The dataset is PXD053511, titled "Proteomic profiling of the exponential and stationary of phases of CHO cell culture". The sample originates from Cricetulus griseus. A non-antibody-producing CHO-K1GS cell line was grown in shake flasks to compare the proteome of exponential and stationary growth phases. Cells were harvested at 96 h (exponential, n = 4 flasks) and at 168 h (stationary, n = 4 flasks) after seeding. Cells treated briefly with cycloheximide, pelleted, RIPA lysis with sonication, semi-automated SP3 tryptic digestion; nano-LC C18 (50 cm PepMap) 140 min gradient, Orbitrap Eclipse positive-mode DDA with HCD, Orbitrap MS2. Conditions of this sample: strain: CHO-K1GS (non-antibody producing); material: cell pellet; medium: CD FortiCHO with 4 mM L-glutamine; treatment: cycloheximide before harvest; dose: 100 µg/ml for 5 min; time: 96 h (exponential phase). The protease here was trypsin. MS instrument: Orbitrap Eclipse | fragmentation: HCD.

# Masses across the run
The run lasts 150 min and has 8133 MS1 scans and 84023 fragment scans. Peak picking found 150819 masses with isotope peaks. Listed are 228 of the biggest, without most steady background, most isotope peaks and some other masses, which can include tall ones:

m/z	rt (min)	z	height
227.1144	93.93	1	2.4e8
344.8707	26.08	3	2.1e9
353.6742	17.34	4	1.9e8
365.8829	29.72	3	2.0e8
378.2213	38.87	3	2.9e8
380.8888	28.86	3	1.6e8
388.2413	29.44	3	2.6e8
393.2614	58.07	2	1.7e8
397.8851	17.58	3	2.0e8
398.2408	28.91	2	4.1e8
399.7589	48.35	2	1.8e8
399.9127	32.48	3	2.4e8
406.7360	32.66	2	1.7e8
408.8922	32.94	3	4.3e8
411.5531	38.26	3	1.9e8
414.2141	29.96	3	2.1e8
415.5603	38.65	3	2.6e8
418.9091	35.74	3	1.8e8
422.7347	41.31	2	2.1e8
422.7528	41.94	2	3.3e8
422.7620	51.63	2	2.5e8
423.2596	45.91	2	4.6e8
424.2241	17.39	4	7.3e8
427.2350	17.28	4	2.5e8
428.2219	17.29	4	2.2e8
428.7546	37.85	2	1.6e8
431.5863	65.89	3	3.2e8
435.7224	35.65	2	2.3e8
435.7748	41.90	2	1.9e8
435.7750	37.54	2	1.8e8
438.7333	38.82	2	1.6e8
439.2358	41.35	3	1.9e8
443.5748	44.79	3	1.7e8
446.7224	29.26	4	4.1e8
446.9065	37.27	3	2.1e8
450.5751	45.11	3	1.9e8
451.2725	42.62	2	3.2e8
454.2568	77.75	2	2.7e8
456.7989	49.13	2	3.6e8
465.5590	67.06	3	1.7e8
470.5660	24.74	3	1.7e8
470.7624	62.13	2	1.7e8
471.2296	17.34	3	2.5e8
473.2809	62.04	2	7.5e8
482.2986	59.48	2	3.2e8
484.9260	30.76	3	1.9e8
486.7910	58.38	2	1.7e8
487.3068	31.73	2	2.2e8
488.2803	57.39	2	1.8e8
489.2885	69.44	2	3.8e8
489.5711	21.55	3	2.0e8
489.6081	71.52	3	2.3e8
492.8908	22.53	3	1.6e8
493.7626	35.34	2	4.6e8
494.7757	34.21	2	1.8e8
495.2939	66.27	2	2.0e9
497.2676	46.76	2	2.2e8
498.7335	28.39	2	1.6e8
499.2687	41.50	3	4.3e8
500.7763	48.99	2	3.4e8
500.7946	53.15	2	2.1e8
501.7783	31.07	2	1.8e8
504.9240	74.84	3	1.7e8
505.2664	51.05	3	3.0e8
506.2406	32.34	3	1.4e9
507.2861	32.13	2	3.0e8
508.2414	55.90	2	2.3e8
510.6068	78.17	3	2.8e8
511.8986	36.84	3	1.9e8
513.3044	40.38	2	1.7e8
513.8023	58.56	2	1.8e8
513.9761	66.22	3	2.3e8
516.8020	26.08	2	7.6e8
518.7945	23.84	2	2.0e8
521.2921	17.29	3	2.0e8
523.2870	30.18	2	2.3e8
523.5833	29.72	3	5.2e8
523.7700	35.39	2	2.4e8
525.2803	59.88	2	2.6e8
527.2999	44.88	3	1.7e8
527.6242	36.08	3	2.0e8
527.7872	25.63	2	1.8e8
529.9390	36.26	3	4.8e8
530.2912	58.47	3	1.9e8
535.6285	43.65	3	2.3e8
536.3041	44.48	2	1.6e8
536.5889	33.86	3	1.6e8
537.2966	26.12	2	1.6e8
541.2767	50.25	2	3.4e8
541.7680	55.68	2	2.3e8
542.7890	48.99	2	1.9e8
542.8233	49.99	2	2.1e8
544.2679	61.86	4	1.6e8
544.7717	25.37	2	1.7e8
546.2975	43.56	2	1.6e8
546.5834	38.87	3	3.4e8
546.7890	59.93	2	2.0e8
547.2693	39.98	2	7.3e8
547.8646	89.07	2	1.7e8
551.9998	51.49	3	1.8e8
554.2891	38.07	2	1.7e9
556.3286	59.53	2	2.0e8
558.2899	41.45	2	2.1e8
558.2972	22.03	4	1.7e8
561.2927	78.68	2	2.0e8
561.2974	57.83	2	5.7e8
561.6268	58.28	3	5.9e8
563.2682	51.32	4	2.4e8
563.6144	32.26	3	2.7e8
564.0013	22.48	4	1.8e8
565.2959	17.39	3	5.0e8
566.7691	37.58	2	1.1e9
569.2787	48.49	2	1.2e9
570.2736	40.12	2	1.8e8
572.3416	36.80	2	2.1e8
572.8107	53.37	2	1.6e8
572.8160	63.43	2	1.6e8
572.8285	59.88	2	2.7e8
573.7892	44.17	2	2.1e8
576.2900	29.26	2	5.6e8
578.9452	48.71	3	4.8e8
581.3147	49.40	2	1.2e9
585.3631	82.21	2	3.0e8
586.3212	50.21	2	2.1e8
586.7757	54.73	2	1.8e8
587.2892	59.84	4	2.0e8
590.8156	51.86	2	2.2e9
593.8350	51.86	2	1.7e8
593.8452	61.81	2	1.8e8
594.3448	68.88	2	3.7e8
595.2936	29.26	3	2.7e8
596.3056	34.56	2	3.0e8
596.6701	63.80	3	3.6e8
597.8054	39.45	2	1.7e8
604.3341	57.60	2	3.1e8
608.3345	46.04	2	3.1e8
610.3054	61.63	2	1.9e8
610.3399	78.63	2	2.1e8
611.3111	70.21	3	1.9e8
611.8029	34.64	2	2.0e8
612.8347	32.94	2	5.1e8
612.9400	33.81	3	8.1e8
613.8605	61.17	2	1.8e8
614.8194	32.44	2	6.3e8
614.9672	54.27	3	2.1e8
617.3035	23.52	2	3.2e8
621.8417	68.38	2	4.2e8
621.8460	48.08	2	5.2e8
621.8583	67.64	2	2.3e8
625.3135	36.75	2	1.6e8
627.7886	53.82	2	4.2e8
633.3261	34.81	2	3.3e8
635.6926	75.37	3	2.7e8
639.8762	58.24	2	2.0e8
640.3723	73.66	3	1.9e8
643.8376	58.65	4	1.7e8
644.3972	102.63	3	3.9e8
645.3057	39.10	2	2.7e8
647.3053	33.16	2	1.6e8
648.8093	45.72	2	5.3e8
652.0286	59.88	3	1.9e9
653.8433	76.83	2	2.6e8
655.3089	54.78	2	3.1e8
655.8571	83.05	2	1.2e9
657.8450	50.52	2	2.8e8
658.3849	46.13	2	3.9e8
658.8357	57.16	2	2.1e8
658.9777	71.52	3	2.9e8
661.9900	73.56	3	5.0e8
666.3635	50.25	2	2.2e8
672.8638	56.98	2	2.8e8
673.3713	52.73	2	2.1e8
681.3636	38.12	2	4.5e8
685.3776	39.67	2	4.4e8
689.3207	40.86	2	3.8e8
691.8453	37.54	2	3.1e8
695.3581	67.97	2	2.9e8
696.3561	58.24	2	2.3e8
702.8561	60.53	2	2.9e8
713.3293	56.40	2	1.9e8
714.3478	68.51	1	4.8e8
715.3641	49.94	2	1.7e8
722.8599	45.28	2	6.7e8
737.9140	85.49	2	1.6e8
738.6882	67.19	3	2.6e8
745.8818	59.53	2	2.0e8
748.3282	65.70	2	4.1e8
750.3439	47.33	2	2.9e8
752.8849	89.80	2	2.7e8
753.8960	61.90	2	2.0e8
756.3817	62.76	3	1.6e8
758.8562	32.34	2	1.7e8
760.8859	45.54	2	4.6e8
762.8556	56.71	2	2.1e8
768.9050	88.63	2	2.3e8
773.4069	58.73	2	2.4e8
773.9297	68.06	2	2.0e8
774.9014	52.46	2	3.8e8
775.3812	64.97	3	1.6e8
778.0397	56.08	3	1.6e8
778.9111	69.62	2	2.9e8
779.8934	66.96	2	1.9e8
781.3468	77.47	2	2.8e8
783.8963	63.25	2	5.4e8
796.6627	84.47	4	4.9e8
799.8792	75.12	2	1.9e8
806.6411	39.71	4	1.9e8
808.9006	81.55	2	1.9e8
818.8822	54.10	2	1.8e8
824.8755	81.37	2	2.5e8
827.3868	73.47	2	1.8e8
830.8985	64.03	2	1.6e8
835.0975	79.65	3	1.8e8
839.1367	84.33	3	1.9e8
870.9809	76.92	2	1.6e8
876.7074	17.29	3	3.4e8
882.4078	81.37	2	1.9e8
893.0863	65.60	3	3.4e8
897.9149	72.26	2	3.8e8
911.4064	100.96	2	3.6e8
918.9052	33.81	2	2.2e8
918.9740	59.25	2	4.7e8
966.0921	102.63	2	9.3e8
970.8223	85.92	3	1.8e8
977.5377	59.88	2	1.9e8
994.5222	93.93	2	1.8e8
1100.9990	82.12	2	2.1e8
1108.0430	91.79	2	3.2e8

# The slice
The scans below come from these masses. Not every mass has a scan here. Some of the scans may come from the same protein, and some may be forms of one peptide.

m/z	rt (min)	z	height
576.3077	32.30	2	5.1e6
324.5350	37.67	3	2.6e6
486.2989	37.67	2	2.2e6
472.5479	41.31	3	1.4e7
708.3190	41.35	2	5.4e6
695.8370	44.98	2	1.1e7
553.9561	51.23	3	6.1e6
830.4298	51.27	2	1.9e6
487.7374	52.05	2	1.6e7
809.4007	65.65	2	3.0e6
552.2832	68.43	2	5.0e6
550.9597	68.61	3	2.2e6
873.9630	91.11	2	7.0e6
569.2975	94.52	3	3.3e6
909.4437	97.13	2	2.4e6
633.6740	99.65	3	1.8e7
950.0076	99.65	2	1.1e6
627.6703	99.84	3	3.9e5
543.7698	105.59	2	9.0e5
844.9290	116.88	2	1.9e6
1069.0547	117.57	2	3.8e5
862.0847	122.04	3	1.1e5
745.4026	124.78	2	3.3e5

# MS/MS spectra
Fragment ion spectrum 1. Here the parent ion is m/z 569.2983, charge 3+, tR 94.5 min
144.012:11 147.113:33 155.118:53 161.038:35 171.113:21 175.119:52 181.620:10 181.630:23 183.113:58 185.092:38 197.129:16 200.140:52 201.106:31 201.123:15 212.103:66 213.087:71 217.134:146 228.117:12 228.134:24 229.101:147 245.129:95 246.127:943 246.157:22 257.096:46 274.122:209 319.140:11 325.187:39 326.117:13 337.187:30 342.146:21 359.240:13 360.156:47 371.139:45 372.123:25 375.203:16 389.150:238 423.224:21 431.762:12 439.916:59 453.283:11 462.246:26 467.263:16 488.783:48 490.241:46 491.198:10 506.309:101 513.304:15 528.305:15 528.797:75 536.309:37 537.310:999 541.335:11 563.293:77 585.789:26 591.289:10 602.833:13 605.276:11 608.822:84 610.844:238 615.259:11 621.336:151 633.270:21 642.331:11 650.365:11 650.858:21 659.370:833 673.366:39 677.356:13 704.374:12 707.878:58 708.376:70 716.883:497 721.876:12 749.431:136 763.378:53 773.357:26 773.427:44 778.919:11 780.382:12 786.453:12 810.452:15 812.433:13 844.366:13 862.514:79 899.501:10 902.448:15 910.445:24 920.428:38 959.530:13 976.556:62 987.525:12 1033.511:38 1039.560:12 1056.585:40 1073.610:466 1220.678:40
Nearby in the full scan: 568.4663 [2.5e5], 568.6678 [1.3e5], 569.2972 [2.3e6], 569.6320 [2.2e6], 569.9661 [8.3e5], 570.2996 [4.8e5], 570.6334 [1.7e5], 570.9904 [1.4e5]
Explained peaks:
  175.119 y1 +R
  246.157 y2 +A
  359.240 y3 +L
  506.309 y4 +F
  621.336 y5 +D
  749.431 y6 +K
  862.514 y7 +L
  431.762 y7^2
  976.556 y8 +N
  488.783 y8^2
  1073.610 y9 +P
  537.310 y9^2
  1220.678 y10 +F
  610.844 y10^2
  659.370 y11^2 +P
  439.916 y11^3
  716.883 y12^2 +D
  773.427 y13^2 +L
  274.122 b2 +C(+57.02)L
  389.150 b3 +D
  633.270 b5 +PF
  844.366 b7 +PN
  959.530 y8-17
  1056.585 y9-17
  528.305 y9-18^2
  528.797 y9-17^2
  650.365 y11-18^2
  650.858 y11-17^2
  707.878 y12-18^2
  708.376 y12-17^2
  371.139 b3-18
  615.259 b5-18
  246.127 a2
  605.276 a5
  563.293 precursor-18^3
  185.092 int DP-28
  200.140 int NL-28
  212.103 int PN
  213.087 int DP
  217.134 int PF-28
  228.134 int NL
  245.129 int PF
  325.187 int PNL
  360.156 int DPF
  453.283 int PNLK
Candidate sequences: {"C(+57.02)LDPFPNLKDFLAR": "very strong"}
Source protein: Glutathione S-transferase Mu 4 (H671_1g2857, A0A061IJC4)

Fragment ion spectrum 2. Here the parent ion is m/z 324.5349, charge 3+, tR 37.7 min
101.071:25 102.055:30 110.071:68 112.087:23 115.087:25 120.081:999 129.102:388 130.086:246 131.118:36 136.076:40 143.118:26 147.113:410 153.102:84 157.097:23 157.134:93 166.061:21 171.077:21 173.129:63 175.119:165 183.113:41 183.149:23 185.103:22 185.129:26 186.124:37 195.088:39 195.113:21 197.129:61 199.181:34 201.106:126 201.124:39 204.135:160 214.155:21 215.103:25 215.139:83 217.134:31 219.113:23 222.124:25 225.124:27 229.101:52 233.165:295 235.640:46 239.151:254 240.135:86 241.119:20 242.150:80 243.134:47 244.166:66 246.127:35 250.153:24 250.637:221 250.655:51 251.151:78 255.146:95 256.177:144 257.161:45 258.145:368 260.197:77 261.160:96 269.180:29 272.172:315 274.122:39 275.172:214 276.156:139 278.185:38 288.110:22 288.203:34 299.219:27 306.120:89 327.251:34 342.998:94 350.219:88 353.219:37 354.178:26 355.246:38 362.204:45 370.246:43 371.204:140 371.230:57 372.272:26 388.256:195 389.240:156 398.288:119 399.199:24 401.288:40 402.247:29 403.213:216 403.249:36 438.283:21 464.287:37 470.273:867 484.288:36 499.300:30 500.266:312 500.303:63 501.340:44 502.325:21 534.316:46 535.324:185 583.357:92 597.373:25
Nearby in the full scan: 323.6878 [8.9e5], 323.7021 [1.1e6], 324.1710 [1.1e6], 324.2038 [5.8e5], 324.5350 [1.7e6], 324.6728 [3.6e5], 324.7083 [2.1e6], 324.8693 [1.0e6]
Explained peaks:
  147.113 y1 +K
  276.156 y2 +E
  389.240 y3 +L
  502.325 y4 +I
  256.177 b2 +VR
  355.246 b3 +V
  470.273 b4 +D
  235.640 b4^2
  583.357 b5 +I
  129.102 y1-18
  130.086 y1-17
  258.145 y2-18
  371.230 y3-18
  239.151 b2-17
  120.081 b2-17^2
  327.251 a3
  371.204 int RVD
  484.288 int RVDI
  102.055 immonium E
  112.087 immonium R-17
Candidate sequences: {"VRVDILEK": "very strong"}
Source protein: a variant or close relative of Glutathione S-transferase Mu 4 (H671_1g2857, A0A061IJC4)

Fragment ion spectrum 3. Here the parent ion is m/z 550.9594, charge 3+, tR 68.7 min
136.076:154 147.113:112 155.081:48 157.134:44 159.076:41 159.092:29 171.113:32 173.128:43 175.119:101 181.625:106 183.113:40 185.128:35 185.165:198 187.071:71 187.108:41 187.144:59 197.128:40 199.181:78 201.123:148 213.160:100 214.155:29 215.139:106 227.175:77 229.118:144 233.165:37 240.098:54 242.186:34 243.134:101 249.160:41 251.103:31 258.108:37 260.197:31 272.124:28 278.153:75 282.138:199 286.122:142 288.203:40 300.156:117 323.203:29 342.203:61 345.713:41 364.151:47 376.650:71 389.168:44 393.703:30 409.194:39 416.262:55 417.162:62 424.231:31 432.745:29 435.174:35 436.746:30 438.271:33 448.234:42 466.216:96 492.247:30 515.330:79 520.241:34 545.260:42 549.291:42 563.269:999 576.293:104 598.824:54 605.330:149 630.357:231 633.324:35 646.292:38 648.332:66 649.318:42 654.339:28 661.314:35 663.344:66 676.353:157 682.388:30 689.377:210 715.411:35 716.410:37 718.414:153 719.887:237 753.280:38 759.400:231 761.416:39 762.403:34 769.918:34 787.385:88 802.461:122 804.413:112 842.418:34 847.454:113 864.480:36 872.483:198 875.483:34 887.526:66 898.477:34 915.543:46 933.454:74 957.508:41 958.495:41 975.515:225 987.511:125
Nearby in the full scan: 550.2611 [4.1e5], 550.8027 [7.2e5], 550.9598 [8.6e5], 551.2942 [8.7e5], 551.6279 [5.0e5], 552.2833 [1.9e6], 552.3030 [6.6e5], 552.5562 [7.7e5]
Explained peaks:
  147.113 y1 +K
  278.153 y2 +M
  409.194 y3 +M
  466.216 y4 +G
  563.269 y5 +P
  282.138 y5^2
  676.353 y6 +L
  804.413 y7 +Q
  933.454 y8 +E
  242.186 b2 +LK
  605.330 b5 +AEY
  718.414 b6 +L
  847.454 b7 +E
  424.231 b7^2
  975.515 b8 +Q
  787.385 y7-17
  661.314 y11-17^2
  957.508 b8-18
  958.495 b8-17
  286.122 int PGM
  364.151 int AEY
  417.162 int PGMM
  492.247 int KAEY
  136.076 immonium Y
Candidate sequences: {"LKAEYLEQLPGMMK": "very strong"}
Source protein: Glutathione S-transferase Mu 4 (H671_1g2857, A0A061IJC4)
Further peaks fit a co-eluting peptide: LDLEDVQLR, 2+, precursor 550.80. Ions: y1 175.119, b2 229.118, y2 288.203, b3 342.203, y3 416.262, y4 515.330, y5 630.357, y6 759.400, y7 872.483, y8 987.511

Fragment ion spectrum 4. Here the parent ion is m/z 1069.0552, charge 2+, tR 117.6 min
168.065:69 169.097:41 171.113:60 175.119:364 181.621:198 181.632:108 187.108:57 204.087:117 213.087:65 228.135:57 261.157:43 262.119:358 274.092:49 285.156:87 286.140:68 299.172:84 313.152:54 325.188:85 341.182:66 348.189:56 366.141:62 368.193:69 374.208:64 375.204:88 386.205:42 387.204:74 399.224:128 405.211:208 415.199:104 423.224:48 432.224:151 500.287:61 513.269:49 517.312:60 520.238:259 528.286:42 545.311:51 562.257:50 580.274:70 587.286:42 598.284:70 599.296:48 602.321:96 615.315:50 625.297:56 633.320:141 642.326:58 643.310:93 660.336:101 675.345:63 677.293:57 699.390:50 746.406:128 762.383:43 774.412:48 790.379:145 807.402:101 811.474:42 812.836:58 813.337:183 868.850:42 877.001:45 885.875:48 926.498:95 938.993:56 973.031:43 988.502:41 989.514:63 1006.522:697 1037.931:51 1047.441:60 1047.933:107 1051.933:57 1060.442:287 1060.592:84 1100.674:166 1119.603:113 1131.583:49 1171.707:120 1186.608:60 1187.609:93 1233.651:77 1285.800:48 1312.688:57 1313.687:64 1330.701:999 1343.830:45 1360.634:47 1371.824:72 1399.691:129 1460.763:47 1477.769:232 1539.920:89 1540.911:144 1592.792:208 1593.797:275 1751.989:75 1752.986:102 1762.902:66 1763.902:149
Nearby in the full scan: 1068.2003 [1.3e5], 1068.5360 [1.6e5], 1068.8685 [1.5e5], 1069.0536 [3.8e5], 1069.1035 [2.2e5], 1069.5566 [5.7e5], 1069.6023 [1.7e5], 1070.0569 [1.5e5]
Explained peaks:
  261.157 y2 +NK
  348.189 y3 +S
  405.211 y4 +G
  520.238 y5 +D
  633.320 y6 +L
  746.406 y7 +L
  1006.522 y9 +PY
  1119.603 y10 +L
  1233.651 y11 +N
  1330.701 y12 +P
  1477.769 y13 +F
  1592.792 y14 +D
  1762.902 y16 +GL
  262.119 b2 +FN
  375.204 b3 +L
  432.224 b4 +G
  545.311 b5 +L
  660.336 b6 +D
  807.402 b7 +F
  1131.583 b10 +PNL
  615.315 y6-18
  988.502 y9-18
  1312.688 y12-18
  1313.687 y12-17
  415.199 b4-17
  528.286 b5-17
  642.326 b6-18
  643.310 b6-17
  790.379 b7-17
  517.312 a5
  171.113 int LG
  228.135 int NL
  285.156 int NLG
  286.140 int GLD
  325.188 int PNL
  374.208 int LPY
  399.224 int LGLD
  602.321 int PYLLD
  1593.797 y14 M+1
Candidate sequences: {"FNLGLDFPNLPYLLDGSNK": "very strong"}
Source protein: Glutathione S-transferase Mu 4 (H671_1g2857, A0A061IJC4)

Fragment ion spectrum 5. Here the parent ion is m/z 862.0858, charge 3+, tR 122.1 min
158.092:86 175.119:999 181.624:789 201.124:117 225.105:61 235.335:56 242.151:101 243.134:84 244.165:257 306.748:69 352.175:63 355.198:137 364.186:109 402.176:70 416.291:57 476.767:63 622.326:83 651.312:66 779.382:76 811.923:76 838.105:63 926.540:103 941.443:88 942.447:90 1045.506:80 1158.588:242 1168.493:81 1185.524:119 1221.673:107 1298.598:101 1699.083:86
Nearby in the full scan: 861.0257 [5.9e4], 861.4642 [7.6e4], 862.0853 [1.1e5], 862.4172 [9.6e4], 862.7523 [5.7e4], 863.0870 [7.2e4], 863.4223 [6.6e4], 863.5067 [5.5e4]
Explained peaks:
  244.165 y2 +PK
  651.312 y5 +MFE
  779.382 y6 +Q
  942.447 y7 +Y
  1185.524 y9 +DQ
  1298.598 y10 +L
  201.124 b2 +VT
  364.186 b3 +Y
  355.198 y3-18
  1168.493 y9-17
Candidate sequences: {"VTYVDFLAYDVLDQYQMFEPK": "strong"}
Source protein: Glutathione S-transferase Mu 4 (H671_1g2857, A0A061IJC4)

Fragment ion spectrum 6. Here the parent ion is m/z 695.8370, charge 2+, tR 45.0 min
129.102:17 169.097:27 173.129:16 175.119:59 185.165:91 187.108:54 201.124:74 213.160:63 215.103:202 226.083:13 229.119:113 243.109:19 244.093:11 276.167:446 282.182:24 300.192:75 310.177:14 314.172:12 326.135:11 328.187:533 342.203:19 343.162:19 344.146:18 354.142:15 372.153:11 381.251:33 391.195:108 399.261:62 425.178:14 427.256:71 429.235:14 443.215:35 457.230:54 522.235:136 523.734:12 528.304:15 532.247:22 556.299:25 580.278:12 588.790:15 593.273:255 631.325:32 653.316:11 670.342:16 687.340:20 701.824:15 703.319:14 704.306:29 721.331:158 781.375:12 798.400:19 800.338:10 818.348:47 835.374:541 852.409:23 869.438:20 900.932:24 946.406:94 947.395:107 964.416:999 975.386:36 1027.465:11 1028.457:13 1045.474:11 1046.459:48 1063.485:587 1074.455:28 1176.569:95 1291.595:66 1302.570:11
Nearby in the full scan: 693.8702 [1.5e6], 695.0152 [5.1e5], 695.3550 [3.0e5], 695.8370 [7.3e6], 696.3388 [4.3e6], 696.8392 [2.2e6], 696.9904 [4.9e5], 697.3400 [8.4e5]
Explained peaks:
  175.119 y1 +R
  276.167 y2 +T
  391.195 y3 +D
  522.235 y4 +M
  593.273 y5 +A
  721.331 y6 +Q
  835.374 y7 +N
  964.416 y8 +E
  1063.485 y9 +V
  532.247 y9^2
  1176.569 y10 +I
  588.790 y10^2
  1291.595 y11 +D
  215.103 b2 +VD
  328.187 b3 +I
  427.256 b4 +V
  556.299 b5 +E
  670.342 b6 +N
  798.400 b7 +Q
  869.438 b8 +A
  703.319 y6-18
  704.306 y6-17
  818.348 y7-17
  946.406 y8-18
  947.395 y8-17
  1045.474 y9-18
  1046.459 y9-17
  523.734 y9-17^2
  580.278 y10-17^2
  310.177 b3-18
  653.316 b6-17
  781.375 b7-17
  852.409 b8-17
  187.108 a2
  300.192 a3
  399.261 a4
  528.304 a5
  185.165 int IV-28
  201.124 int DI-28
  213.160 int IV
  226.083 int EN-18
  229.119 int DI
  243.109 int NQ
  244.093 int EN
  342.203 int IVE
  343.162 int VEN
  354.142 int ENQ-18
  372.153 int ENQ
  457.230 int DIVE
Candidate sequences: {"VDIVENQAMDTR": "very strong"}
Source protein: Glutathione S-transferase Mu 4 (H671_1g2857, A0A061IJC4)

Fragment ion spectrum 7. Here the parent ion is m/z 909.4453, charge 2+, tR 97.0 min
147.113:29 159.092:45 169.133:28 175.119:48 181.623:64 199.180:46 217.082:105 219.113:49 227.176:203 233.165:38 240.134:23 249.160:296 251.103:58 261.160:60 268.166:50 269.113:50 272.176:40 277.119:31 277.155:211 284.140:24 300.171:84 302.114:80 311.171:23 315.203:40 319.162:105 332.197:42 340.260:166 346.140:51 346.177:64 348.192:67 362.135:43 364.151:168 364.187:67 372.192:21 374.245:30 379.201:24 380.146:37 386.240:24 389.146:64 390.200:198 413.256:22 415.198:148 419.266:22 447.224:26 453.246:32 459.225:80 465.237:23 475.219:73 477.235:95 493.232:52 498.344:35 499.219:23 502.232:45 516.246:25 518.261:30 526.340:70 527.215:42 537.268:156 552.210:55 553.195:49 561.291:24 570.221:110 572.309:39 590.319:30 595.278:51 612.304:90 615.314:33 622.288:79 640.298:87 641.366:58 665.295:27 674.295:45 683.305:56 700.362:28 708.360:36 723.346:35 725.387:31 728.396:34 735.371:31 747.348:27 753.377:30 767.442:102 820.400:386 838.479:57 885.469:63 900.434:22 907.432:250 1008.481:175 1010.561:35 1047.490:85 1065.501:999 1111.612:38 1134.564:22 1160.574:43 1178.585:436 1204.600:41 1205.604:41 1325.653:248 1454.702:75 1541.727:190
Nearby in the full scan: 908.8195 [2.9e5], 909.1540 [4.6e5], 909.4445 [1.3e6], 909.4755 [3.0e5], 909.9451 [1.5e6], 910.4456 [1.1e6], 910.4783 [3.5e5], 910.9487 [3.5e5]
Explained peaks:
  147.113 y1 +K
  319.162 y3 +GD
  390.200 y4 +A
  537.268 y5 +F
  723.346 y6 +W
  820.400 y7 +P
  907.432 y8 +S
  1008.481 y9 +T
  1065.501 y10 +G
  1178.585 y11 +L
  1325.653 y12 +F
  1454.702 y13 +E
  1541.727 y14 +S
  277.155 b2 +LY
  364.187 b3 +S
  493.232 b4 +E
  640.298 b5 +F
  753.377 b6 +L
  372.192 y4-18
  1047.490 y10-18
  1160.574 y11-18
  346.177 b3-18
  475.219 b4-18
  622.288 b5-18
  735.371 b6-18
  249.160 a2
  465.237 a4
  612.304 a5
  725.387 a6
  900.434 precursor-18^2
  217.082 int SE
  233.165 int FL-28
  251.103 int YS
  261.160 int FL
  277.119 int EF
  284.140 int PW
  346.140 int SEF-18
  362.135 int YSE-18
  364.151 int SEF
  380.146 int YSE
  447.224 int EFLG
  477.235 int SEFL
  527.215 int YSEF
  674.295 int PWFAGD
  159.092 immonium W
Candidate sequences: {"LYSEFLGTSPWFAGDK": "very strong"}
Source protein: a variant or close relative of Glutathione S-transferase Mu 4 (H671_1g2857, A0A061IJC4)
Further peaks fit a co-eluting peptide: AFLADPSAFAAAAPVAAATTAAPAAAAAPAK, 3+, precursor 908.82. Ions: b2 219.113, y3 315.203, b3 332.197, y4 386.240, b5 518.261, b6 615.314, y9 767.442, y10 838.479, y12 1010.561, y13 1111.612, b13 1204.600

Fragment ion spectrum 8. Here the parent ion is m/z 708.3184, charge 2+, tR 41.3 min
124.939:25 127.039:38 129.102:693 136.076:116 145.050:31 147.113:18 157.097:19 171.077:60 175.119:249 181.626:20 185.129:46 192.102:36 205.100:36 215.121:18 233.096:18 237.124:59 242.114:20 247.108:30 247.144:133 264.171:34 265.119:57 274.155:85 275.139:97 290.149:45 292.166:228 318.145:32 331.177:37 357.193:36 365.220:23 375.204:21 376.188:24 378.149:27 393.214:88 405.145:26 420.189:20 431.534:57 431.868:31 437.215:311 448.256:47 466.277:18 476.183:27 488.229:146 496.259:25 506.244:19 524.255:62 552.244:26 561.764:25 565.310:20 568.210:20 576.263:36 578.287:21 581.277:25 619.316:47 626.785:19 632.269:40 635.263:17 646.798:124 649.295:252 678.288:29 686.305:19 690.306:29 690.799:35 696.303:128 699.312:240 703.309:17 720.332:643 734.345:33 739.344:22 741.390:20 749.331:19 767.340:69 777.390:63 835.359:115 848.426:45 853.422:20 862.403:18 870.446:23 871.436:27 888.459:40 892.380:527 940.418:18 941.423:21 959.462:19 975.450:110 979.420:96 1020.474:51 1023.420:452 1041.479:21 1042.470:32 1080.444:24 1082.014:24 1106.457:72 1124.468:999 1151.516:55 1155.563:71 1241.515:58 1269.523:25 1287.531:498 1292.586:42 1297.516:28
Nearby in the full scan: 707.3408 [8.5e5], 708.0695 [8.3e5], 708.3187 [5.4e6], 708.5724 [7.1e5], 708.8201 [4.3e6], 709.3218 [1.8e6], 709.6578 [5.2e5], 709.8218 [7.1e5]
Explained peaks:
  175.119 y1 +R
  290.149 y2 +D
  437.215 y3 +F
  552.244 y4 +D
  649.295 y5 +P
  720.332 y6 +A
  835.359 y7 +D
  892.380 y8 +G
  1023.420 y9 +M
  1124.468 y10 +T
  1287.531 y11 +Y
  292.166 b2 +KY
  393.214 b3 +T
  524.255 b4 +M
  581.277 b5 +G
  696.303 b6 +D
  767.340 b7 +A
  979.420 b9 +PD
  1241.515 b11 +FD
  420.189 y3-17
  632.269 y5-17
  703.309 y6-17
  1106.457 y10-18
  1269.523 y11-18
  635.263 y11-18^2
  274.155 b2-18
  275.139 b2-17
  375.204 b3-18
  376.188 b3-17
  506.244 b4-18
  678.288 b6-18
  749.331 b7-18
  264.171 a2
  365.220 a3
  496.259 a4
  739.344 a7
  699.312 precursor-18^2
  205.100 int TM-28
  233.096 int TM
  237.124 int YT-28
  247.108 int YT-18
  265.119 int YT
  405.145 int TMGD
  136.076 immonium Y
Candidate sequences: {"KYTMGDAPDFDR": "very strong"}
Source protein: Glutathione S-transferase Mu 4 (H671_1g2857, A0A061IJC4)

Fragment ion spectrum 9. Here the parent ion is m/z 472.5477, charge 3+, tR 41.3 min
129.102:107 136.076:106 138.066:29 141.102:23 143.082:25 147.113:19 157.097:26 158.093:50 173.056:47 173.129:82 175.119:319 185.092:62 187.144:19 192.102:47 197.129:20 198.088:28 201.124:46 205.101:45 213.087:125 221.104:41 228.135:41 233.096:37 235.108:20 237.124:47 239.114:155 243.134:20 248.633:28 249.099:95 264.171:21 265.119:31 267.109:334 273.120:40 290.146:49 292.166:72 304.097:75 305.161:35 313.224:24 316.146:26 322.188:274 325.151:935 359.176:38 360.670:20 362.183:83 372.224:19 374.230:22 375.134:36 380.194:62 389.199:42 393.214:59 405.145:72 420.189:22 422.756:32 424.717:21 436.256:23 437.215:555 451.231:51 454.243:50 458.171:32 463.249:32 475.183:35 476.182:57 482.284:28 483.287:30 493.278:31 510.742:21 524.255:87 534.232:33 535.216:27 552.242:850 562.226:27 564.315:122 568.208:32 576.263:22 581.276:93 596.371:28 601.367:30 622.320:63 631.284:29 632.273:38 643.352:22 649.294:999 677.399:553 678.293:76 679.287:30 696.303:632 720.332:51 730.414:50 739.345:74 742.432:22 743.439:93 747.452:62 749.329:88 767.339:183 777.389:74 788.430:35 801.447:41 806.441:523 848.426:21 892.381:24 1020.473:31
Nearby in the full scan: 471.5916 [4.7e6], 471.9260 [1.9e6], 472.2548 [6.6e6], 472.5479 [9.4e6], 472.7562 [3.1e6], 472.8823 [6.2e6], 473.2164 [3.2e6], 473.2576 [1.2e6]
The same neutral mass as scan 8, at another charge and at about the same time. Recurring here: scan 8's b7, y1, y2, y3, y4, y5, y6 and y8.
Explained peaks:
  175.119 y1 +R
  290.146 y2 +D
  437.215 y3 +F
  552.242 y4 +D
  649.294 y5 +P
  325.151 y5^2
  720.332 y6 +A
  360.670 y6^2
  892.381 y8 +GD
  292.166 b2 +KY
  393.214 b3 +T
  524.255 b4 +M
  581.276 b5 +G
  696.303 b6 +D
  767.339 b7 +A
  158.093 y1-17
  273.120 y2-17
  420.189 y3-17
  534.232 y4-18
  535.216 y4-17
  631.284 y5-18
  632.273 y5-17
  316.146 y5-18^2
  678.293 b6-18
  749.329 b7-18
  264.171 a2
  739.345 a7
  173.056 int GD
  185.092 int PD-28
  205.101 int TM-28
  213.087 int PD
  233.096 int TM
  237.124 int YT-28
  265.119 int YT
  304.097 int MGD
  375.134 int MGDA
  405.145 int TMGD
  475.183 int PDFD
  136.076 immonium Y
Candidate sequences: {"KYTMGDAPDFDR": "very strong"}
Source protein: Glutathione S-transferase Mu 4 (H671_1g2857, A0A061IJC4)
Further peaks fit a co-eluting peptide: HELIEFR, 2+, precursor 472.25. Ions: b2 267.109, y2 322.188, b3 380.194, y3 451.231, b4 493.278, y4 564.315, b5 622.320, y5 677.399, y6 806.441

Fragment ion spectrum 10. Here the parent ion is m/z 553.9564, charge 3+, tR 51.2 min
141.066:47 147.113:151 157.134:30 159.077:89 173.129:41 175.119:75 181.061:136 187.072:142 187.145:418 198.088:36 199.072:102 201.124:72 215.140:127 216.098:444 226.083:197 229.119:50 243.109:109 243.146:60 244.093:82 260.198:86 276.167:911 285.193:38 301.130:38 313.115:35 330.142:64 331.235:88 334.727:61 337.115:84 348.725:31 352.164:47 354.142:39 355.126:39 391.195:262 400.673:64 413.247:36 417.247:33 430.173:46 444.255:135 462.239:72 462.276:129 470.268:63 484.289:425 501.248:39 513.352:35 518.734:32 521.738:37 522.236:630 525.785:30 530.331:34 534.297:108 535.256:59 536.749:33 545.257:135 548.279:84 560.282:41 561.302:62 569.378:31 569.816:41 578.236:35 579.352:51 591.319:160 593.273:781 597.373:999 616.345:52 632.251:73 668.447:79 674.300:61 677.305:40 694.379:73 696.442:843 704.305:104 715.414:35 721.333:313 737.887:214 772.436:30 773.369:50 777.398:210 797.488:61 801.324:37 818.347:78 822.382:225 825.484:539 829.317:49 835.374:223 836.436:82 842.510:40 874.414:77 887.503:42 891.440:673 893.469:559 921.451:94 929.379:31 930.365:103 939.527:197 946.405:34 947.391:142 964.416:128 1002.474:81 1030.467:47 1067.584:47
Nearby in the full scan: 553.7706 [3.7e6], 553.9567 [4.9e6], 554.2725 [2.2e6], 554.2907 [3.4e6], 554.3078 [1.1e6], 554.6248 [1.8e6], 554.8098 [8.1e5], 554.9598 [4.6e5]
Relative to scan 6, the neutral mass is about 269.19 Da heavier. Recurring here: that scan's y1, y2, y3, y4, y5, y6, y7 and y8. Moved by the same mass: scan 6's b2 to 484.289 (b4 here), b3 to 597.373 (b5 here), b4 to 696.442 (b6 here), b5 to 825.484 (b7 here), b6 to 939.527 (b8 here).
Explained peaks:
  175.119 y1 +R
  276.167 y2 +T
  391.195 y3 +D
  522.236 y4 +M
  593.273 y5 +A
  721.333 y6 +Q
  835.374 y7 +N
  964.416 y8 +E
  484.289 b4
  597.373 b5 +I
  696.442 b6 +V
  348.725 b6^2
  825.484 b7 +E
  413.247 b7^2
  939.527 b8 +N
  470.268 b8^2
  1067.584 b9 +Q
  534.297 b9^2
  569.816 b10^2 +A
  704.305 y6-17
  352.164 y6-18^2
  818.347 y7-17
  946.405 y8-18
  947.391 y8-17
  525.785 b9-17^2
  561.302 b10-17^2
  569.378 a5
  668.447 a6
  797.488 a7
  548.279 precursor-17^3
  201.124 int DI-28
  226.083 int EN-18
  229.119 int DI
  243.109 int NQ
  244.093 int EN
Candidate sequences: {"IRVDIVENQAMDTR": "very strong"}
Source protein: Glutathione S-transferase Mu 4 (H671_1g2857, A0A061IJC4)
Further peaks fit a co-eluting peptide: SQNWEMAIK, 2+, precursor 553.77. Ions: y1 147.113, b2 216.098, y2 260.198, b3 330.142, y3 331.235, y4 462.276, y5 591.319, y6 777.398, y7 891.440

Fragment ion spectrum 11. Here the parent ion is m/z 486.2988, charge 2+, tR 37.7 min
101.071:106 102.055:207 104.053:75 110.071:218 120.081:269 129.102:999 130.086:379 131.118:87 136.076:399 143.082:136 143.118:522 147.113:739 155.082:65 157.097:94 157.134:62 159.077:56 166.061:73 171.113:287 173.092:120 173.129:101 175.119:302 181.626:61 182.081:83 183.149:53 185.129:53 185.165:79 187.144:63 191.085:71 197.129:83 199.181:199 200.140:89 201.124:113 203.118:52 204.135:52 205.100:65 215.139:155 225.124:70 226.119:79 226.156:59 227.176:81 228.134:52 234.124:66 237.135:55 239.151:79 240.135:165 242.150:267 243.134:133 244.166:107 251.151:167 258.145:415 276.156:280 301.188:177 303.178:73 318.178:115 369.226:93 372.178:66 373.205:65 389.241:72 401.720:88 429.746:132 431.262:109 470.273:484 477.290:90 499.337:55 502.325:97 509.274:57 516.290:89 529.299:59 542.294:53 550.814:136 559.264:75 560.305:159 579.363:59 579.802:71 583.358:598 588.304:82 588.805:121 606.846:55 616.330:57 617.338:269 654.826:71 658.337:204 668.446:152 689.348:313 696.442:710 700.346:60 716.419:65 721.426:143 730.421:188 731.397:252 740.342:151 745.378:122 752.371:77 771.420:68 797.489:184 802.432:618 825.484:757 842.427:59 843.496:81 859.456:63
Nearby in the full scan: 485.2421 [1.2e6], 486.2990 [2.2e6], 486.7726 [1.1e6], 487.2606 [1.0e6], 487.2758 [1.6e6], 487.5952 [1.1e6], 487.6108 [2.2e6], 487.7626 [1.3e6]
The same neutral mass as scan 2, at another charge and at about the same time. Shared peaks include that scan's b4, b5, y1, y2, y3 and y4.
Explained peaks:
  147.113 y1 +K
  276.156 y2 +E
  389.241 y3 +L
  502.325 y4 +I
  716.419 y6 +VD
  470.273 b4
  583.358 b5 +I
  696.442 b6 +L
  825.484 b7 +E
  129.102 y1-18
  130.086 y1-17
  258.145 y2-18
  239.151 b2-17
  668.446 a6
  797.489 a7
  477.290 precursor-18^2
  102.055 immonium E
Candidate sequences: {"VRVDILEK": "very strong"}
Source protein: a variant or close relative of Glutathione S-transferase Mu 4 (H671_1g2857, A0A061IJC4)
Further peaks fit a co-eluting peptide: AGILTVNQR, 2+, precursor 486.29. Ions: y1 175.119, b3 242.150, y2 303.178, y4 516.290, y5 617.338, y6 730.421

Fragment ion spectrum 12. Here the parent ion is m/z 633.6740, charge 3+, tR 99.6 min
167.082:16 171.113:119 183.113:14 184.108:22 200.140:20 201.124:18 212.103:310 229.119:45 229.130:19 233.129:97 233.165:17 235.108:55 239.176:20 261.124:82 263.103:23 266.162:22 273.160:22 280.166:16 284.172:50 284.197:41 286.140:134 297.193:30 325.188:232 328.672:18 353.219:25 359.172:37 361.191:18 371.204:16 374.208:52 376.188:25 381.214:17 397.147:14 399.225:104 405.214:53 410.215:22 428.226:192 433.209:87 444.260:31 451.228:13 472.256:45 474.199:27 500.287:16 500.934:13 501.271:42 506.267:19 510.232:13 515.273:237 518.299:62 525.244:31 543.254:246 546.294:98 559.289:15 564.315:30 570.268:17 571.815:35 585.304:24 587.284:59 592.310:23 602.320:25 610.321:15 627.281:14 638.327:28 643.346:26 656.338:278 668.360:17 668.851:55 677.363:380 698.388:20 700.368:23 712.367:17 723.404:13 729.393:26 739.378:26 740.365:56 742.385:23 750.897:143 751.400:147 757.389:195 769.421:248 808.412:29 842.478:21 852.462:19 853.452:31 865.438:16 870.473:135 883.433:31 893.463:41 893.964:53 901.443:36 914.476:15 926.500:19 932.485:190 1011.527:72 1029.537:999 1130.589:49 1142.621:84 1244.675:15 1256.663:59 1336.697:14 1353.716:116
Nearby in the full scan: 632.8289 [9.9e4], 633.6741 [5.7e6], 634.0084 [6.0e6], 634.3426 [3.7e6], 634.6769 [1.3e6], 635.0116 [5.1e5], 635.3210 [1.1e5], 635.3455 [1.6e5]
Explained peaks:
  284.172 y2 +HK
  371.204 y3 +S
  428.226 y4 +G
  543.254 y5 +D
  656.338 y6 +I
  328.672 y6^2
  769.421 y7 +L
  932.485 y8 +Y
  1029.537 y9 +P
  515.273 y9^2
  1142.621 y10 +L
  571.815 y10^2
  1256.663 y11 +N
  1353.716 y12 +P
  677.363 y12^2
  750.897 y13^2 +F
  808.412 y14^2 +D
  893.463 y16^2 +GL
  171.113 b2 +LG
  284.197 b3 +L
  399.225 b4 +D
  546.294 b5 +F
  643.346 b6 +P
  757.389 b7 +N
  870.473 b8 +L
  1130.589 b10 +PY
  266.162 y2-18
  410.215 y4-18
  525.244 y5-18
  638.327 y6-18
  914.476 y8-18
  1011.527 y9-18
  506.267 y9-18^2
  1336.697 y12-17
  668.360 y12-18^2
  668.851 y12-17^2
  742.385 y13-17^2
  381.214 b4-18
  739.378 b7-18
  740.365 b7-17
  852.462 b8-18
  853.452 b8-17
  518.299 a5
  729.393 a7
  842.478 a8
  184.108 int PN-28
  201.124 int LD-28
  212.103 int PN
  229.119 int LD
  233.129 int PY-28
  235.108 int DF-28
  261.124 int PY
  263.103 int DF
  286.140 int GLD
  325.188 int PNL
  359.172 int FPN
  374.208 int LPY
  376.188 int LDF
  397.147 int DGSH
  433.209 int GLDF
  472.256 int FPNL
  474.199 int DFPN
  585.304 int PNLPY
  602.320 int PYLID
  698.388 int PNLPYL
  751.400 y13^2 M+1
  893.964 y16^2 M+1
Candidate sequences: {"LGLDFPNLPYLIDGSHK": "very strong"}
Source protein: a variant or close relative of Glutathione S-transferase Mu 4 (H671_1g2857, A0A061IJC4)

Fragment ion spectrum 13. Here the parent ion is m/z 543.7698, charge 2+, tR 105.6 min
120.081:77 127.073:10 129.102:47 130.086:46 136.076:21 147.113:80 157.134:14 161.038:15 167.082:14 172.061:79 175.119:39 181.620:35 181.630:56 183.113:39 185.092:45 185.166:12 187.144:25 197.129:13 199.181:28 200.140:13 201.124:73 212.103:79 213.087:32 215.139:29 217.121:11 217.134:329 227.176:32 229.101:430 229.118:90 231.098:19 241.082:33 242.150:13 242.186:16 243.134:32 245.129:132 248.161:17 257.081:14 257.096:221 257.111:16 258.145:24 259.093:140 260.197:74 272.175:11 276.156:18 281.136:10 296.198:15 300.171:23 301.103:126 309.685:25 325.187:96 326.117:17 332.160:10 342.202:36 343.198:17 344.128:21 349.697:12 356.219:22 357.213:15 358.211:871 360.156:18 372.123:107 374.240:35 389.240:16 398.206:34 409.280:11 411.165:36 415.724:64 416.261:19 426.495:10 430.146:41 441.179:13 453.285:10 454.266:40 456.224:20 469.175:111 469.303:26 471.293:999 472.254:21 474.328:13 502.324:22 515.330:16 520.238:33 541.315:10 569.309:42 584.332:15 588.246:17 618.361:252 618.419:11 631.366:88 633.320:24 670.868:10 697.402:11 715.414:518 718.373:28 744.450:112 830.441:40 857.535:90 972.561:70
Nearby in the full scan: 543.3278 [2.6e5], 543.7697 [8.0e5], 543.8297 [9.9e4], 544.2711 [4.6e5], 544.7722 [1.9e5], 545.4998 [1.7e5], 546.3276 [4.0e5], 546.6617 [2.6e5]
Explained peaks:
  147.113 y1 +K
  260.197 y2 +L
  374.240 y3 +N
  471.293 y4 +P
  618.361 y5 +F
  309.685 y5^2
  715.414 y6 +P
  358.211 y6^2
  830.441 y7 +D
  415.724 y7^2
  257.096 b2 +C(+39.99)L
  372.123 b3 +D
  469.175 b4 +P
  129.102 y1-18
  130.086 y1-17
  242.186 y2-18
  357.213 y3-17
  453.285 y4-18
  454.266 y4-17
  349.697 y6-17^2
  229.101 a2
  344.128 a3
  441.179 a4
  185.092 int DP-28
  201.124 int LD-28
  212.103 int PN
  213.087 int DP
  217.134 int PF-28
  229.118 int LD
  245.129 int PF
  325.187 int PNL
  360.156 int DPF
  456.224 int PFPN
  472.254 int FPNL
  569.309 int PFPNL
  120.081 immonium F
Candidate sequences: {"C(+39.99)LDPFPNLK": "moderate"}
Source protein: Glutathione S-transferase Mu 4 (H671_1g2857, A0A061IJC4), if the peptide is right

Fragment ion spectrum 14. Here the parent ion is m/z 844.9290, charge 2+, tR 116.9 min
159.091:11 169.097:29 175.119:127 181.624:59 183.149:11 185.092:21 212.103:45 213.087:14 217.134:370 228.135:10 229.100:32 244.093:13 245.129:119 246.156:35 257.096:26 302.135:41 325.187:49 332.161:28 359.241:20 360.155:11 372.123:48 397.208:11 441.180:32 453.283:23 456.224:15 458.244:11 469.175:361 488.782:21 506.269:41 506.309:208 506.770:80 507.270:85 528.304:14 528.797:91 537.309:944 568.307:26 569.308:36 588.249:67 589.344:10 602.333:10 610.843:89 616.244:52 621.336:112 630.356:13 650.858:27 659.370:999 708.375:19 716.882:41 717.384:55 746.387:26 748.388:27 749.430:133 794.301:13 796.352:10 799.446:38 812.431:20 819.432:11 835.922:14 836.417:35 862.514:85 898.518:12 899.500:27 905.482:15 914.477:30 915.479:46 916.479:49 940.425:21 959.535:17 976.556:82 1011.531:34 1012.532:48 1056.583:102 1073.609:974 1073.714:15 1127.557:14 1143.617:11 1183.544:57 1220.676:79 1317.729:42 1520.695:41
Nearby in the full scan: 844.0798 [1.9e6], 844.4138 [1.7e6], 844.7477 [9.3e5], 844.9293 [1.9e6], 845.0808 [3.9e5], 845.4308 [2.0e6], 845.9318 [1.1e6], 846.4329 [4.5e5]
Against scan 1, the neutral mass is about 17.03 Da lighter. Shared peaks include scan 1's y8, y8^2, y9, y9^2, y10, y10^2, y11^2 and y12^2. Moved by the same mass: that scan's b2 to 257.096, b3 to 372.123, b5 to 616.244.
Explained peaks:
  175.119 y1 +R
  246.156 y2 +A
  359.241 y3 +L
  506.309 y4 +F
  621.336 y5 +D
  749.430 y6 +K
  862.514 y7 +L
  976.556 y8 +N
  488.782 y8^2
  1073.609 y9 +P
  537.309 y9^2
  1220.676 y10 +F
  610.843 y10^2
  1317.729 y11 +P
  659.370 y11^2
  716.882 y12^2 +D
  257.096 b2 +C(+39.99)L
  372.123 b3 +D
  469.175 b4 +P
  616.244 b5 +F
  940.425 b8 +PNL
  1183.544 b10 +KD
  959.535 y8-17
  1056.583 y9-17
  528.304 y9-18^2
  528.797 y9-17^2
  602.333 y10-17^2
  650.858 y11-17^2
  708.375 y12-17^2
  229.100 a2
  441.180 a4
  588.249 a5
  835.922 precursor-18^2
  836.417 precursor-17^2
  185.092 int DP-28
  212.103 int PN
  213.087 int DP
  217.134 int PF-28
  228.135 int NL
  245.129 int PF
  325.187 int PNL
  360.155 int DPF
  453.283 int PNLK
  456.224 int PFPN
  568.307 int PNLKD
  569.308 int PFPNL
  717.384 y12^2 M+1
Candidate sequences: {"C(+39.99)LDPFPNLKDFLAR": "moderate"}
Source protein: Glutathione S-transferase Mu 4 (H671_1g2857, A0A061IJC4), if the peptide is right

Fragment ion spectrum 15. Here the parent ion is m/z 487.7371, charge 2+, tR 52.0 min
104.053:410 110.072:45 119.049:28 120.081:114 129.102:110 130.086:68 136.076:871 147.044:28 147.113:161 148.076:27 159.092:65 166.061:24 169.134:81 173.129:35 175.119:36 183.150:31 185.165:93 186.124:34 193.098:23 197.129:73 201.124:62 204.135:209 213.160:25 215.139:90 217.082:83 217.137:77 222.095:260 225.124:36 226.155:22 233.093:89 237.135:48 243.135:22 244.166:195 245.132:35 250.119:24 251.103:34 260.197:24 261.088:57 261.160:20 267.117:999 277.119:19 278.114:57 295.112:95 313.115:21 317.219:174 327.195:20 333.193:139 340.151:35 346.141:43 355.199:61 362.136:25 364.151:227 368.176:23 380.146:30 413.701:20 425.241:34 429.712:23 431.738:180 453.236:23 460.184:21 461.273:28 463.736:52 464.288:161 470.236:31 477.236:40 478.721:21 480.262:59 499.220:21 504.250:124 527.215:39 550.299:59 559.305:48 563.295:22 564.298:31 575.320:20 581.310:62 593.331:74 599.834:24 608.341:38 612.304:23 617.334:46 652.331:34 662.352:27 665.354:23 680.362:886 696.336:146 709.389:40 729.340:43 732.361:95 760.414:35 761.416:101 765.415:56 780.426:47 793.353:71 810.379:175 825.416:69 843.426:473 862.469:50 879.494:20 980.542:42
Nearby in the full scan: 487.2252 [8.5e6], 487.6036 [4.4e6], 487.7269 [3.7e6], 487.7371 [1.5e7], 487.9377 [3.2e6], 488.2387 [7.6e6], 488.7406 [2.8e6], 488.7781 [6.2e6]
Explained peaks:
  147.113 y1 +K
  204.135 y2 +G
  317.219 y3 +L
  464.288 y4 +F
  593.331 y5 +E
  680.362 y6 +S
  843.426 y7 +Y
  295.112 b2 +MY
  129.102 y1-18
  130.086 y1-17
  186.124 y2-18
  575.320 y5-18
  662.352 y6-18
  825.416 y7-18
  413.701 y7-17^2
  267.117 a2
  217.082 int SE
  233.093 int YS-18
  251.103 int YS
  261.160 int FL
  277.119 int EF
  346.141 int SEF-18
  362.136 int YSE-18
  364.151 int SEF
  380.146 int YSE
  477.236 int SEFL
  527.215 int YSEF
  104.053 immonium M
  120.081 immonium F
  136.076 immonium Y
Candidate sequences: {"MYSEFLGK": "very strong"}
Source protein: Glutathione S-transferase Mu 4 (H671_1g2857, A0A061IJC4)

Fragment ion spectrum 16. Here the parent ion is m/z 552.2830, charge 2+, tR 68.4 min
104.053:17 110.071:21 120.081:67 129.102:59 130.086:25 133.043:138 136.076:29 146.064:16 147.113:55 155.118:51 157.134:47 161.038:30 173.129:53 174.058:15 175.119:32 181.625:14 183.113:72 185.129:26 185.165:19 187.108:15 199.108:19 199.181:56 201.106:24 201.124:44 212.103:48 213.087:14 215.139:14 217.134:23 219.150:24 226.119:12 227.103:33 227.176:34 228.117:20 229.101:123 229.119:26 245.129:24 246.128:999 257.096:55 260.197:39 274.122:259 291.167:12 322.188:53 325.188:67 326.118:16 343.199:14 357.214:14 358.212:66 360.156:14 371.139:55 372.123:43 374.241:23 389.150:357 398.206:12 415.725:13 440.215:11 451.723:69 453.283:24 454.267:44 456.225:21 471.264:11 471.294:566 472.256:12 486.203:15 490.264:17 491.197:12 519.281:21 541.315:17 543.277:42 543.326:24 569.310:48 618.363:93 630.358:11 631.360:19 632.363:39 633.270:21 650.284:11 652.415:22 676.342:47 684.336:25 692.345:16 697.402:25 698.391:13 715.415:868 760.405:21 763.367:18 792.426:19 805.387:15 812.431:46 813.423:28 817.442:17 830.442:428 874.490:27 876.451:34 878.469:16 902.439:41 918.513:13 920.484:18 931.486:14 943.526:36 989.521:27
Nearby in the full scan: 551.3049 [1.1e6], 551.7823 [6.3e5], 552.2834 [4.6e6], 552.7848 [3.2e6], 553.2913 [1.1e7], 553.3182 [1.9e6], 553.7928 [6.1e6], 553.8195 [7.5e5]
Compared with scan 1, the neutral mass is about 602.32 Da lighter. Shared peaks include scan 1's b2, b3 and b5. Shifted by that mass: that scan's y6 to 147.113 (y1 here), y7 to 260.197 (y2 here), y8 to 374.241 (y3 here), y9 to 471.294 (y4 here), y10 to 618.363 (y5 here).
Explained peaks:
  147.113 y1 +K
  260.197 y2 +L
  374.241 y3 +N
  471.294 y4 +P
  618.363 y5 +F
  715.415 y6 +P
  358.212 y6^2
  830.442 y7 +D
  415.725 y7^2
  943.526 y8 +L
  274.122 b2 +C(+57.02)L
  389.150 b3 +D
  486.203 b4 +P
  633.270 b5 +F
  129.102 y1-18
  130.086 y1-17
  357.214 y3-17
  453.283 y4-18
  454.267 y4-17
  698.391 y6-17
  812.431 y7-18
  813.423 y7-17
  371.139 b3-18
  133.043 a1
  246.128 a2
  543.277 precursor-18^2
  212.103 int PN
  213.087 int DP
  217.134 int PF-28
  229.119 int LD
  245.129 int PF
  325.188 int PNL
  360.156 int DPF
  456.225 int PFPN
  472.256 int FPNL
  569.310 int PFPNL
  120.081 immonium F
Candidate sequences: {"C(+57.02)LDPFPNLK": "very strong"}
Source protein: Glutathione S-transferase Mu 4 (H671_1g2857, A0A061IJC4)
Further peaks fit a co-eluting peptide: SLPEWLSDR, 2+, precursor 551.78. Ions: y1 175.119, b2 201.124, y4 490.264, y5 676.342, y6 805.387, y7 902.439

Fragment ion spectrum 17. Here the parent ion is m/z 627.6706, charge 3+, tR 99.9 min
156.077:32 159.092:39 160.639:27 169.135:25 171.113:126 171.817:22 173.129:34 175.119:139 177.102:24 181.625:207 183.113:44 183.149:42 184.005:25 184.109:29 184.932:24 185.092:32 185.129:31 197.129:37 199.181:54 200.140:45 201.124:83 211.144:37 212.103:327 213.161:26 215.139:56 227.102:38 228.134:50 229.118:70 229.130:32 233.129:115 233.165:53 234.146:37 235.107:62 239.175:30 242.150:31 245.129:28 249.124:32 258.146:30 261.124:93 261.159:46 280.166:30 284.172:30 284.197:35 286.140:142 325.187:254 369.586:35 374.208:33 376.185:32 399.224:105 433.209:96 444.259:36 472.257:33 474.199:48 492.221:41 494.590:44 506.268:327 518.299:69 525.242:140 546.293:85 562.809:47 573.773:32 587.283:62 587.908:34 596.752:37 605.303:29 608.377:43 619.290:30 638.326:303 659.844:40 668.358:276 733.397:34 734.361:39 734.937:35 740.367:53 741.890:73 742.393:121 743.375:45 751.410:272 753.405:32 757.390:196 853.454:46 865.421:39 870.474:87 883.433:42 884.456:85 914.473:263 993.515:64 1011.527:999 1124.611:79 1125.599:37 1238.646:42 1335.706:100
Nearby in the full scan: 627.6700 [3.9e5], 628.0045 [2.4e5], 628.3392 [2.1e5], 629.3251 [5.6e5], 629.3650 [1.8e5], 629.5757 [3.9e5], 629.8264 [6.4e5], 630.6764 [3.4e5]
Against scan 12, this peptide measures about 18.01 Da lighter. Recurring here: scan 12's b2, b3, b4, b5, b7, b8 and y2. Moved by the same mass: scan 12's y5 to 525.242, y6 to 638.326, y7 to 751.410, y8 to 914.473, y9 to 1011.527.
Explained peaks:
  284.172 y2 +HK
  525.242 y5 +D(-18.01)GS
  638.326 y6 +I
  751.410 y7 +L
  914.473 y8 +Y
  1011.527 y9 +P
  506.268 y9^2
  1124.611 y10 +L
  562.809 y10^2
  1238.646 y11 +N
  1335.706 y12 +P
  668.358 y12^2
  741.890 y13^2 +F
  884.456 y16^2 +GLD
  171.113 b2 +LG
  284.197 b3 +L
  399.224 b4 +D
  546.293 b5 +F
  757.390 b7 +PN
  870.474 b8 +L
  177.102 y3-18^2
  733.397 y7-18
  993.515 y9-18
  659.844 y12-17^2
  740.367 b7-17
  853.454 b8-17
  518.299 a5
  183.149 int LP-28
  184.109 int PN-28
  200.140 int NL-28
  201.124 int LD-28
  211.144 int LP
  212.103 int PN
  228.134 int NL
  229.118 int LD
  233.129 int PY-28
  245.129 int FP
  261.124 int PY
  286.140 int GLD
  325.187 int PNL
  374.208 int LPY
  376.185 int LDF
  433.209 int GLDF
  472.257 int FPNL
  474.199 int DFPN
  742.393 y13^2 M+1
Candidate sequences: {"LGLDFPNLPYLID(-18.01)GSHK": "moderate", "LGLDFPNLPYLIDGS(-18.01)HK": "very weak"}
Source protein: a variant or close relative of Glutathione S-transferase Mu 4 (H671_1g2857, A0A061IJC4)

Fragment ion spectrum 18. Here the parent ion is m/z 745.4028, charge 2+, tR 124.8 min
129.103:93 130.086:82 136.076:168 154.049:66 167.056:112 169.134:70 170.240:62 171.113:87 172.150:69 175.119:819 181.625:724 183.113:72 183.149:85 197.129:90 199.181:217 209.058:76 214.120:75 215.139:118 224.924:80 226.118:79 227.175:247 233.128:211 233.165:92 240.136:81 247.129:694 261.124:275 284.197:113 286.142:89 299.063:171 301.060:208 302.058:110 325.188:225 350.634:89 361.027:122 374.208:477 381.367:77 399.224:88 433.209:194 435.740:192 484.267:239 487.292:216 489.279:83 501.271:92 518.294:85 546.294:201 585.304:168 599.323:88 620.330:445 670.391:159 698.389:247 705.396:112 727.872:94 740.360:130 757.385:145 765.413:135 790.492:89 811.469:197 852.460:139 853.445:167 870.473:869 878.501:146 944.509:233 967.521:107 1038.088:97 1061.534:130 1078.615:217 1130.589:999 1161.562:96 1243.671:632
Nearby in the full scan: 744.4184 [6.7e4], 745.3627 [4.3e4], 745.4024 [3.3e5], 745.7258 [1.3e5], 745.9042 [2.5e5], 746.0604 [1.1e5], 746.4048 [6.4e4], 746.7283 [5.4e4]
Explained peaks:
  247.129 y2 +ID
  620.330 y5 +PYL
  944.509 y8 +PNL
  171.113 b2 +LG
  284.197 b3 +L
  399.224 b4 +D
  546.294 b5 +F
  757.385 b7 +PN
  870.473 b8 +L
  967.521 b9 +P
  1130.589 b10 +Y
  1243.671 b11 +L
  740.360 b7-17
  852.460 b8-18
  853.445 b8-17
  518.294 a5
  286.142 int GLD
  325.188 int PNL
  374.208 int LPY
  433.209 int GLDF
  487.292 int LPYL
  585.304 int PNLPY
  698.389 int PNLPYL
  136.076 immonium Y
Candidate sequences: {"LGLDFPNLPYLID": "weak", "LGLDFPNLPYLLD": "weak"}
Source protein: Glutathione S-transferase Mu 4 (H671_1g2857, A0A061IJC4)

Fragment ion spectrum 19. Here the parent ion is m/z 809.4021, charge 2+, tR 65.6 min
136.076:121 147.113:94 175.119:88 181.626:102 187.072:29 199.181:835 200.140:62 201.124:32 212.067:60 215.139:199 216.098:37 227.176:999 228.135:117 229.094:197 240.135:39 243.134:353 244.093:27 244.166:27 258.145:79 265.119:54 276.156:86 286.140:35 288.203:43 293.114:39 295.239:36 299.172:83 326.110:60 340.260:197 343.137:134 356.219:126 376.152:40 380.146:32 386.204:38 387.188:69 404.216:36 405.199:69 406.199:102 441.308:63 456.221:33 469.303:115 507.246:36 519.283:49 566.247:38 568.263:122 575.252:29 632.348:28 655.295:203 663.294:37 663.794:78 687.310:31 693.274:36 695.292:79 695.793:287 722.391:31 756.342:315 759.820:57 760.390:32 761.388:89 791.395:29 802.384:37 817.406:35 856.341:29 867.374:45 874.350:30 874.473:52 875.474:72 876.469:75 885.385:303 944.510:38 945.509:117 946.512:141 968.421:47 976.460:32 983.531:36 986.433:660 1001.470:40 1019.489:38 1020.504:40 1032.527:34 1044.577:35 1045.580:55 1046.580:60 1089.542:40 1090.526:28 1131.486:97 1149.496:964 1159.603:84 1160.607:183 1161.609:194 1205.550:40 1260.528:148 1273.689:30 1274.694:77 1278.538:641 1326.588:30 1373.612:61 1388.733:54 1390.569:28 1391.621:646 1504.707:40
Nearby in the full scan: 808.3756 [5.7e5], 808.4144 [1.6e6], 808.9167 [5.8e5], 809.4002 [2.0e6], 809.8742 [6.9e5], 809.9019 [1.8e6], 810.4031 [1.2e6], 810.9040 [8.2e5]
Explained peaks:
  147.113 y1 +K
  276.156 y2 +E
  405.199 y3 +E
  568.263 y4 +Y
  655.295 y5 +S
  756.342 y6 +T
  885.385 y7 +E
  986.433 y8 +T
  1149.496 y9 +Y
  575.252 y9^2
  1278.538 y10 +E
  1391.621 y11 +L
  1504.707 y12 +L
  227.176 b2 +LL
  340.260 b3 +L
  469.303 b4 +E
  258.145 y2-18
  387.188 y3-18
  867.374 y7-18
  968.421 y8-18
  1131.486 y9-18
  566.247 y9-18^2
  1260.528 y10-18
  1373.612 y11-18
  687.310 y11-18^2
  1032.527 b9-18
  199.181 a2
  441.308 a4
  215.139 int LE-28
  243.134 int LE
  265.119 int YT
  293.114 int EY
  356.219 int LLE
  380.146 int SYE
  406.199 int LEY
  507.246 int LEYT
  519.283 int LLEY
  136.076 immonium Y
Candidate sequences: {"LLLEYTETSYEEK": "very strong"}
Source protein: a variant or close relative of Glutathione S-transferase Mu 4 (H671_1g2857, A0A061IJC4)

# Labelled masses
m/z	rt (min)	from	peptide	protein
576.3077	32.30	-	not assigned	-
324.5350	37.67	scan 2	VRVDILEK	a variant or close relative of Glutathione S-transferase Mu 4 (A0A061IJC4)
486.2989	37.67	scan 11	VRVDILEK	a variant or close relative of Glutathione S-transferase Mu 4 (A0A061IJC4)
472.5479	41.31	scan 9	KYTMGDAPDFDR	Glutathione S-transferase Mu 4 (A0A061IJC4)
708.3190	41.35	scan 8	KYTMGDAPDFDR	Glutathione S-transferase Mu 4 (A0A061IJC4)
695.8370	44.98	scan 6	VDIVENQAMDTR	Glutathione S-transferase Mu 4 (A0A061IJC4)
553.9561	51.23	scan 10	IRVDIVENQAMDTR	Glutathione S-transferase Mu 4 (A0A061IJC4)
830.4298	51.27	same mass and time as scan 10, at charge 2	IRVDIVENQAMDTR	Glutathione S-transferase Mu 4 (A0A061IJC4)
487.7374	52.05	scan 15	MYSEFLGK	Glutathione S-transferase Mu 4 (A0A061IJC4)
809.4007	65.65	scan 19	LLLEYTETSYEEK	a variant or close relative of Glutathione S-transferase Mu 4 (A0A061IJC4)
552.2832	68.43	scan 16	C(+57.02)LDPFPNLK	Glutathione S-transferase Mu 4 (A0A061IJC4)
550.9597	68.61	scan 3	LKAEYLEQLPGMMK	Glutathione S-transferase Mu 4 (A0A061IJC4)
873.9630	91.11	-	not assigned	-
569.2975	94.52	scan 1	C(+57.02)LDPFPNLKDFLAR	Glutathione S-transferase Mu 4 (A0A061IJC4)
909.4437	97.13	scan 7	LYSEFLGTSPWFAGDK	a variant or close relative of Glutathione S-transferase Mu 4 (A0A061IJC4)
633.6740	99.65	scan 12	LGLDFPNLPYLIDGSHK	a variant or close relative of Glutathione S-transferase Mu 4 (A0A061IJC4)
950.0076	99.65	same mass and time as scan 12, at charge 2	LGLDFPNLPYLIDGSHK	a variant or close relative of Glutathione S-transferase Mu 4 (A0A061IJC4)
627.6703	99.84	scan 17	LGLDFPNLPYLID(-18.01)GSHK (site uncertain)	a variant or close relative of Glutathione S-transferase Mu 4 (A0A061IJC4)
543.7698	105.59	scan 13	C(+39.99)LDPFPNLK (uncertain)	Glutathione S-transferase Mu 4 (A0A061IJC4), if the peptide is right
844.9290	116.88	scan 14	C(+39.99)LDPFPNLKDFLAR (uncertain)	Glutathione S-transferase Mu 4 (A0A061IJC4), if the peptide is right
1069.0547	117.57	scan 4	FNLGLDFPNLPYLLDGSNK	Glutathione S-transferase Mu 4 (A0A061IJC4)
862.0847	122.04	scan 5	VTYVDFLAYDVLDQYQMFEPK	Glutathione S-transferase Mu 4 (A0A061IJC4)
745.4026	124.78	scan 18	LGLDFPNLPYLID (I or L uncertain)	Glutathione S-transferase Mu 4 (A0A061IJC4)

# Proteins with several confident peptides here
- Scans 1, 2, 3, 4, 5, 6, 7, 8, 9, 10, 11, 12, 15, 16, 17, 18 and 19: 14 peptides of Glutathione S-transferase Mu 4 (H671_1g2857, A0A061IJC4) or of its close relatives. Scans 13 and 14 may belong here too.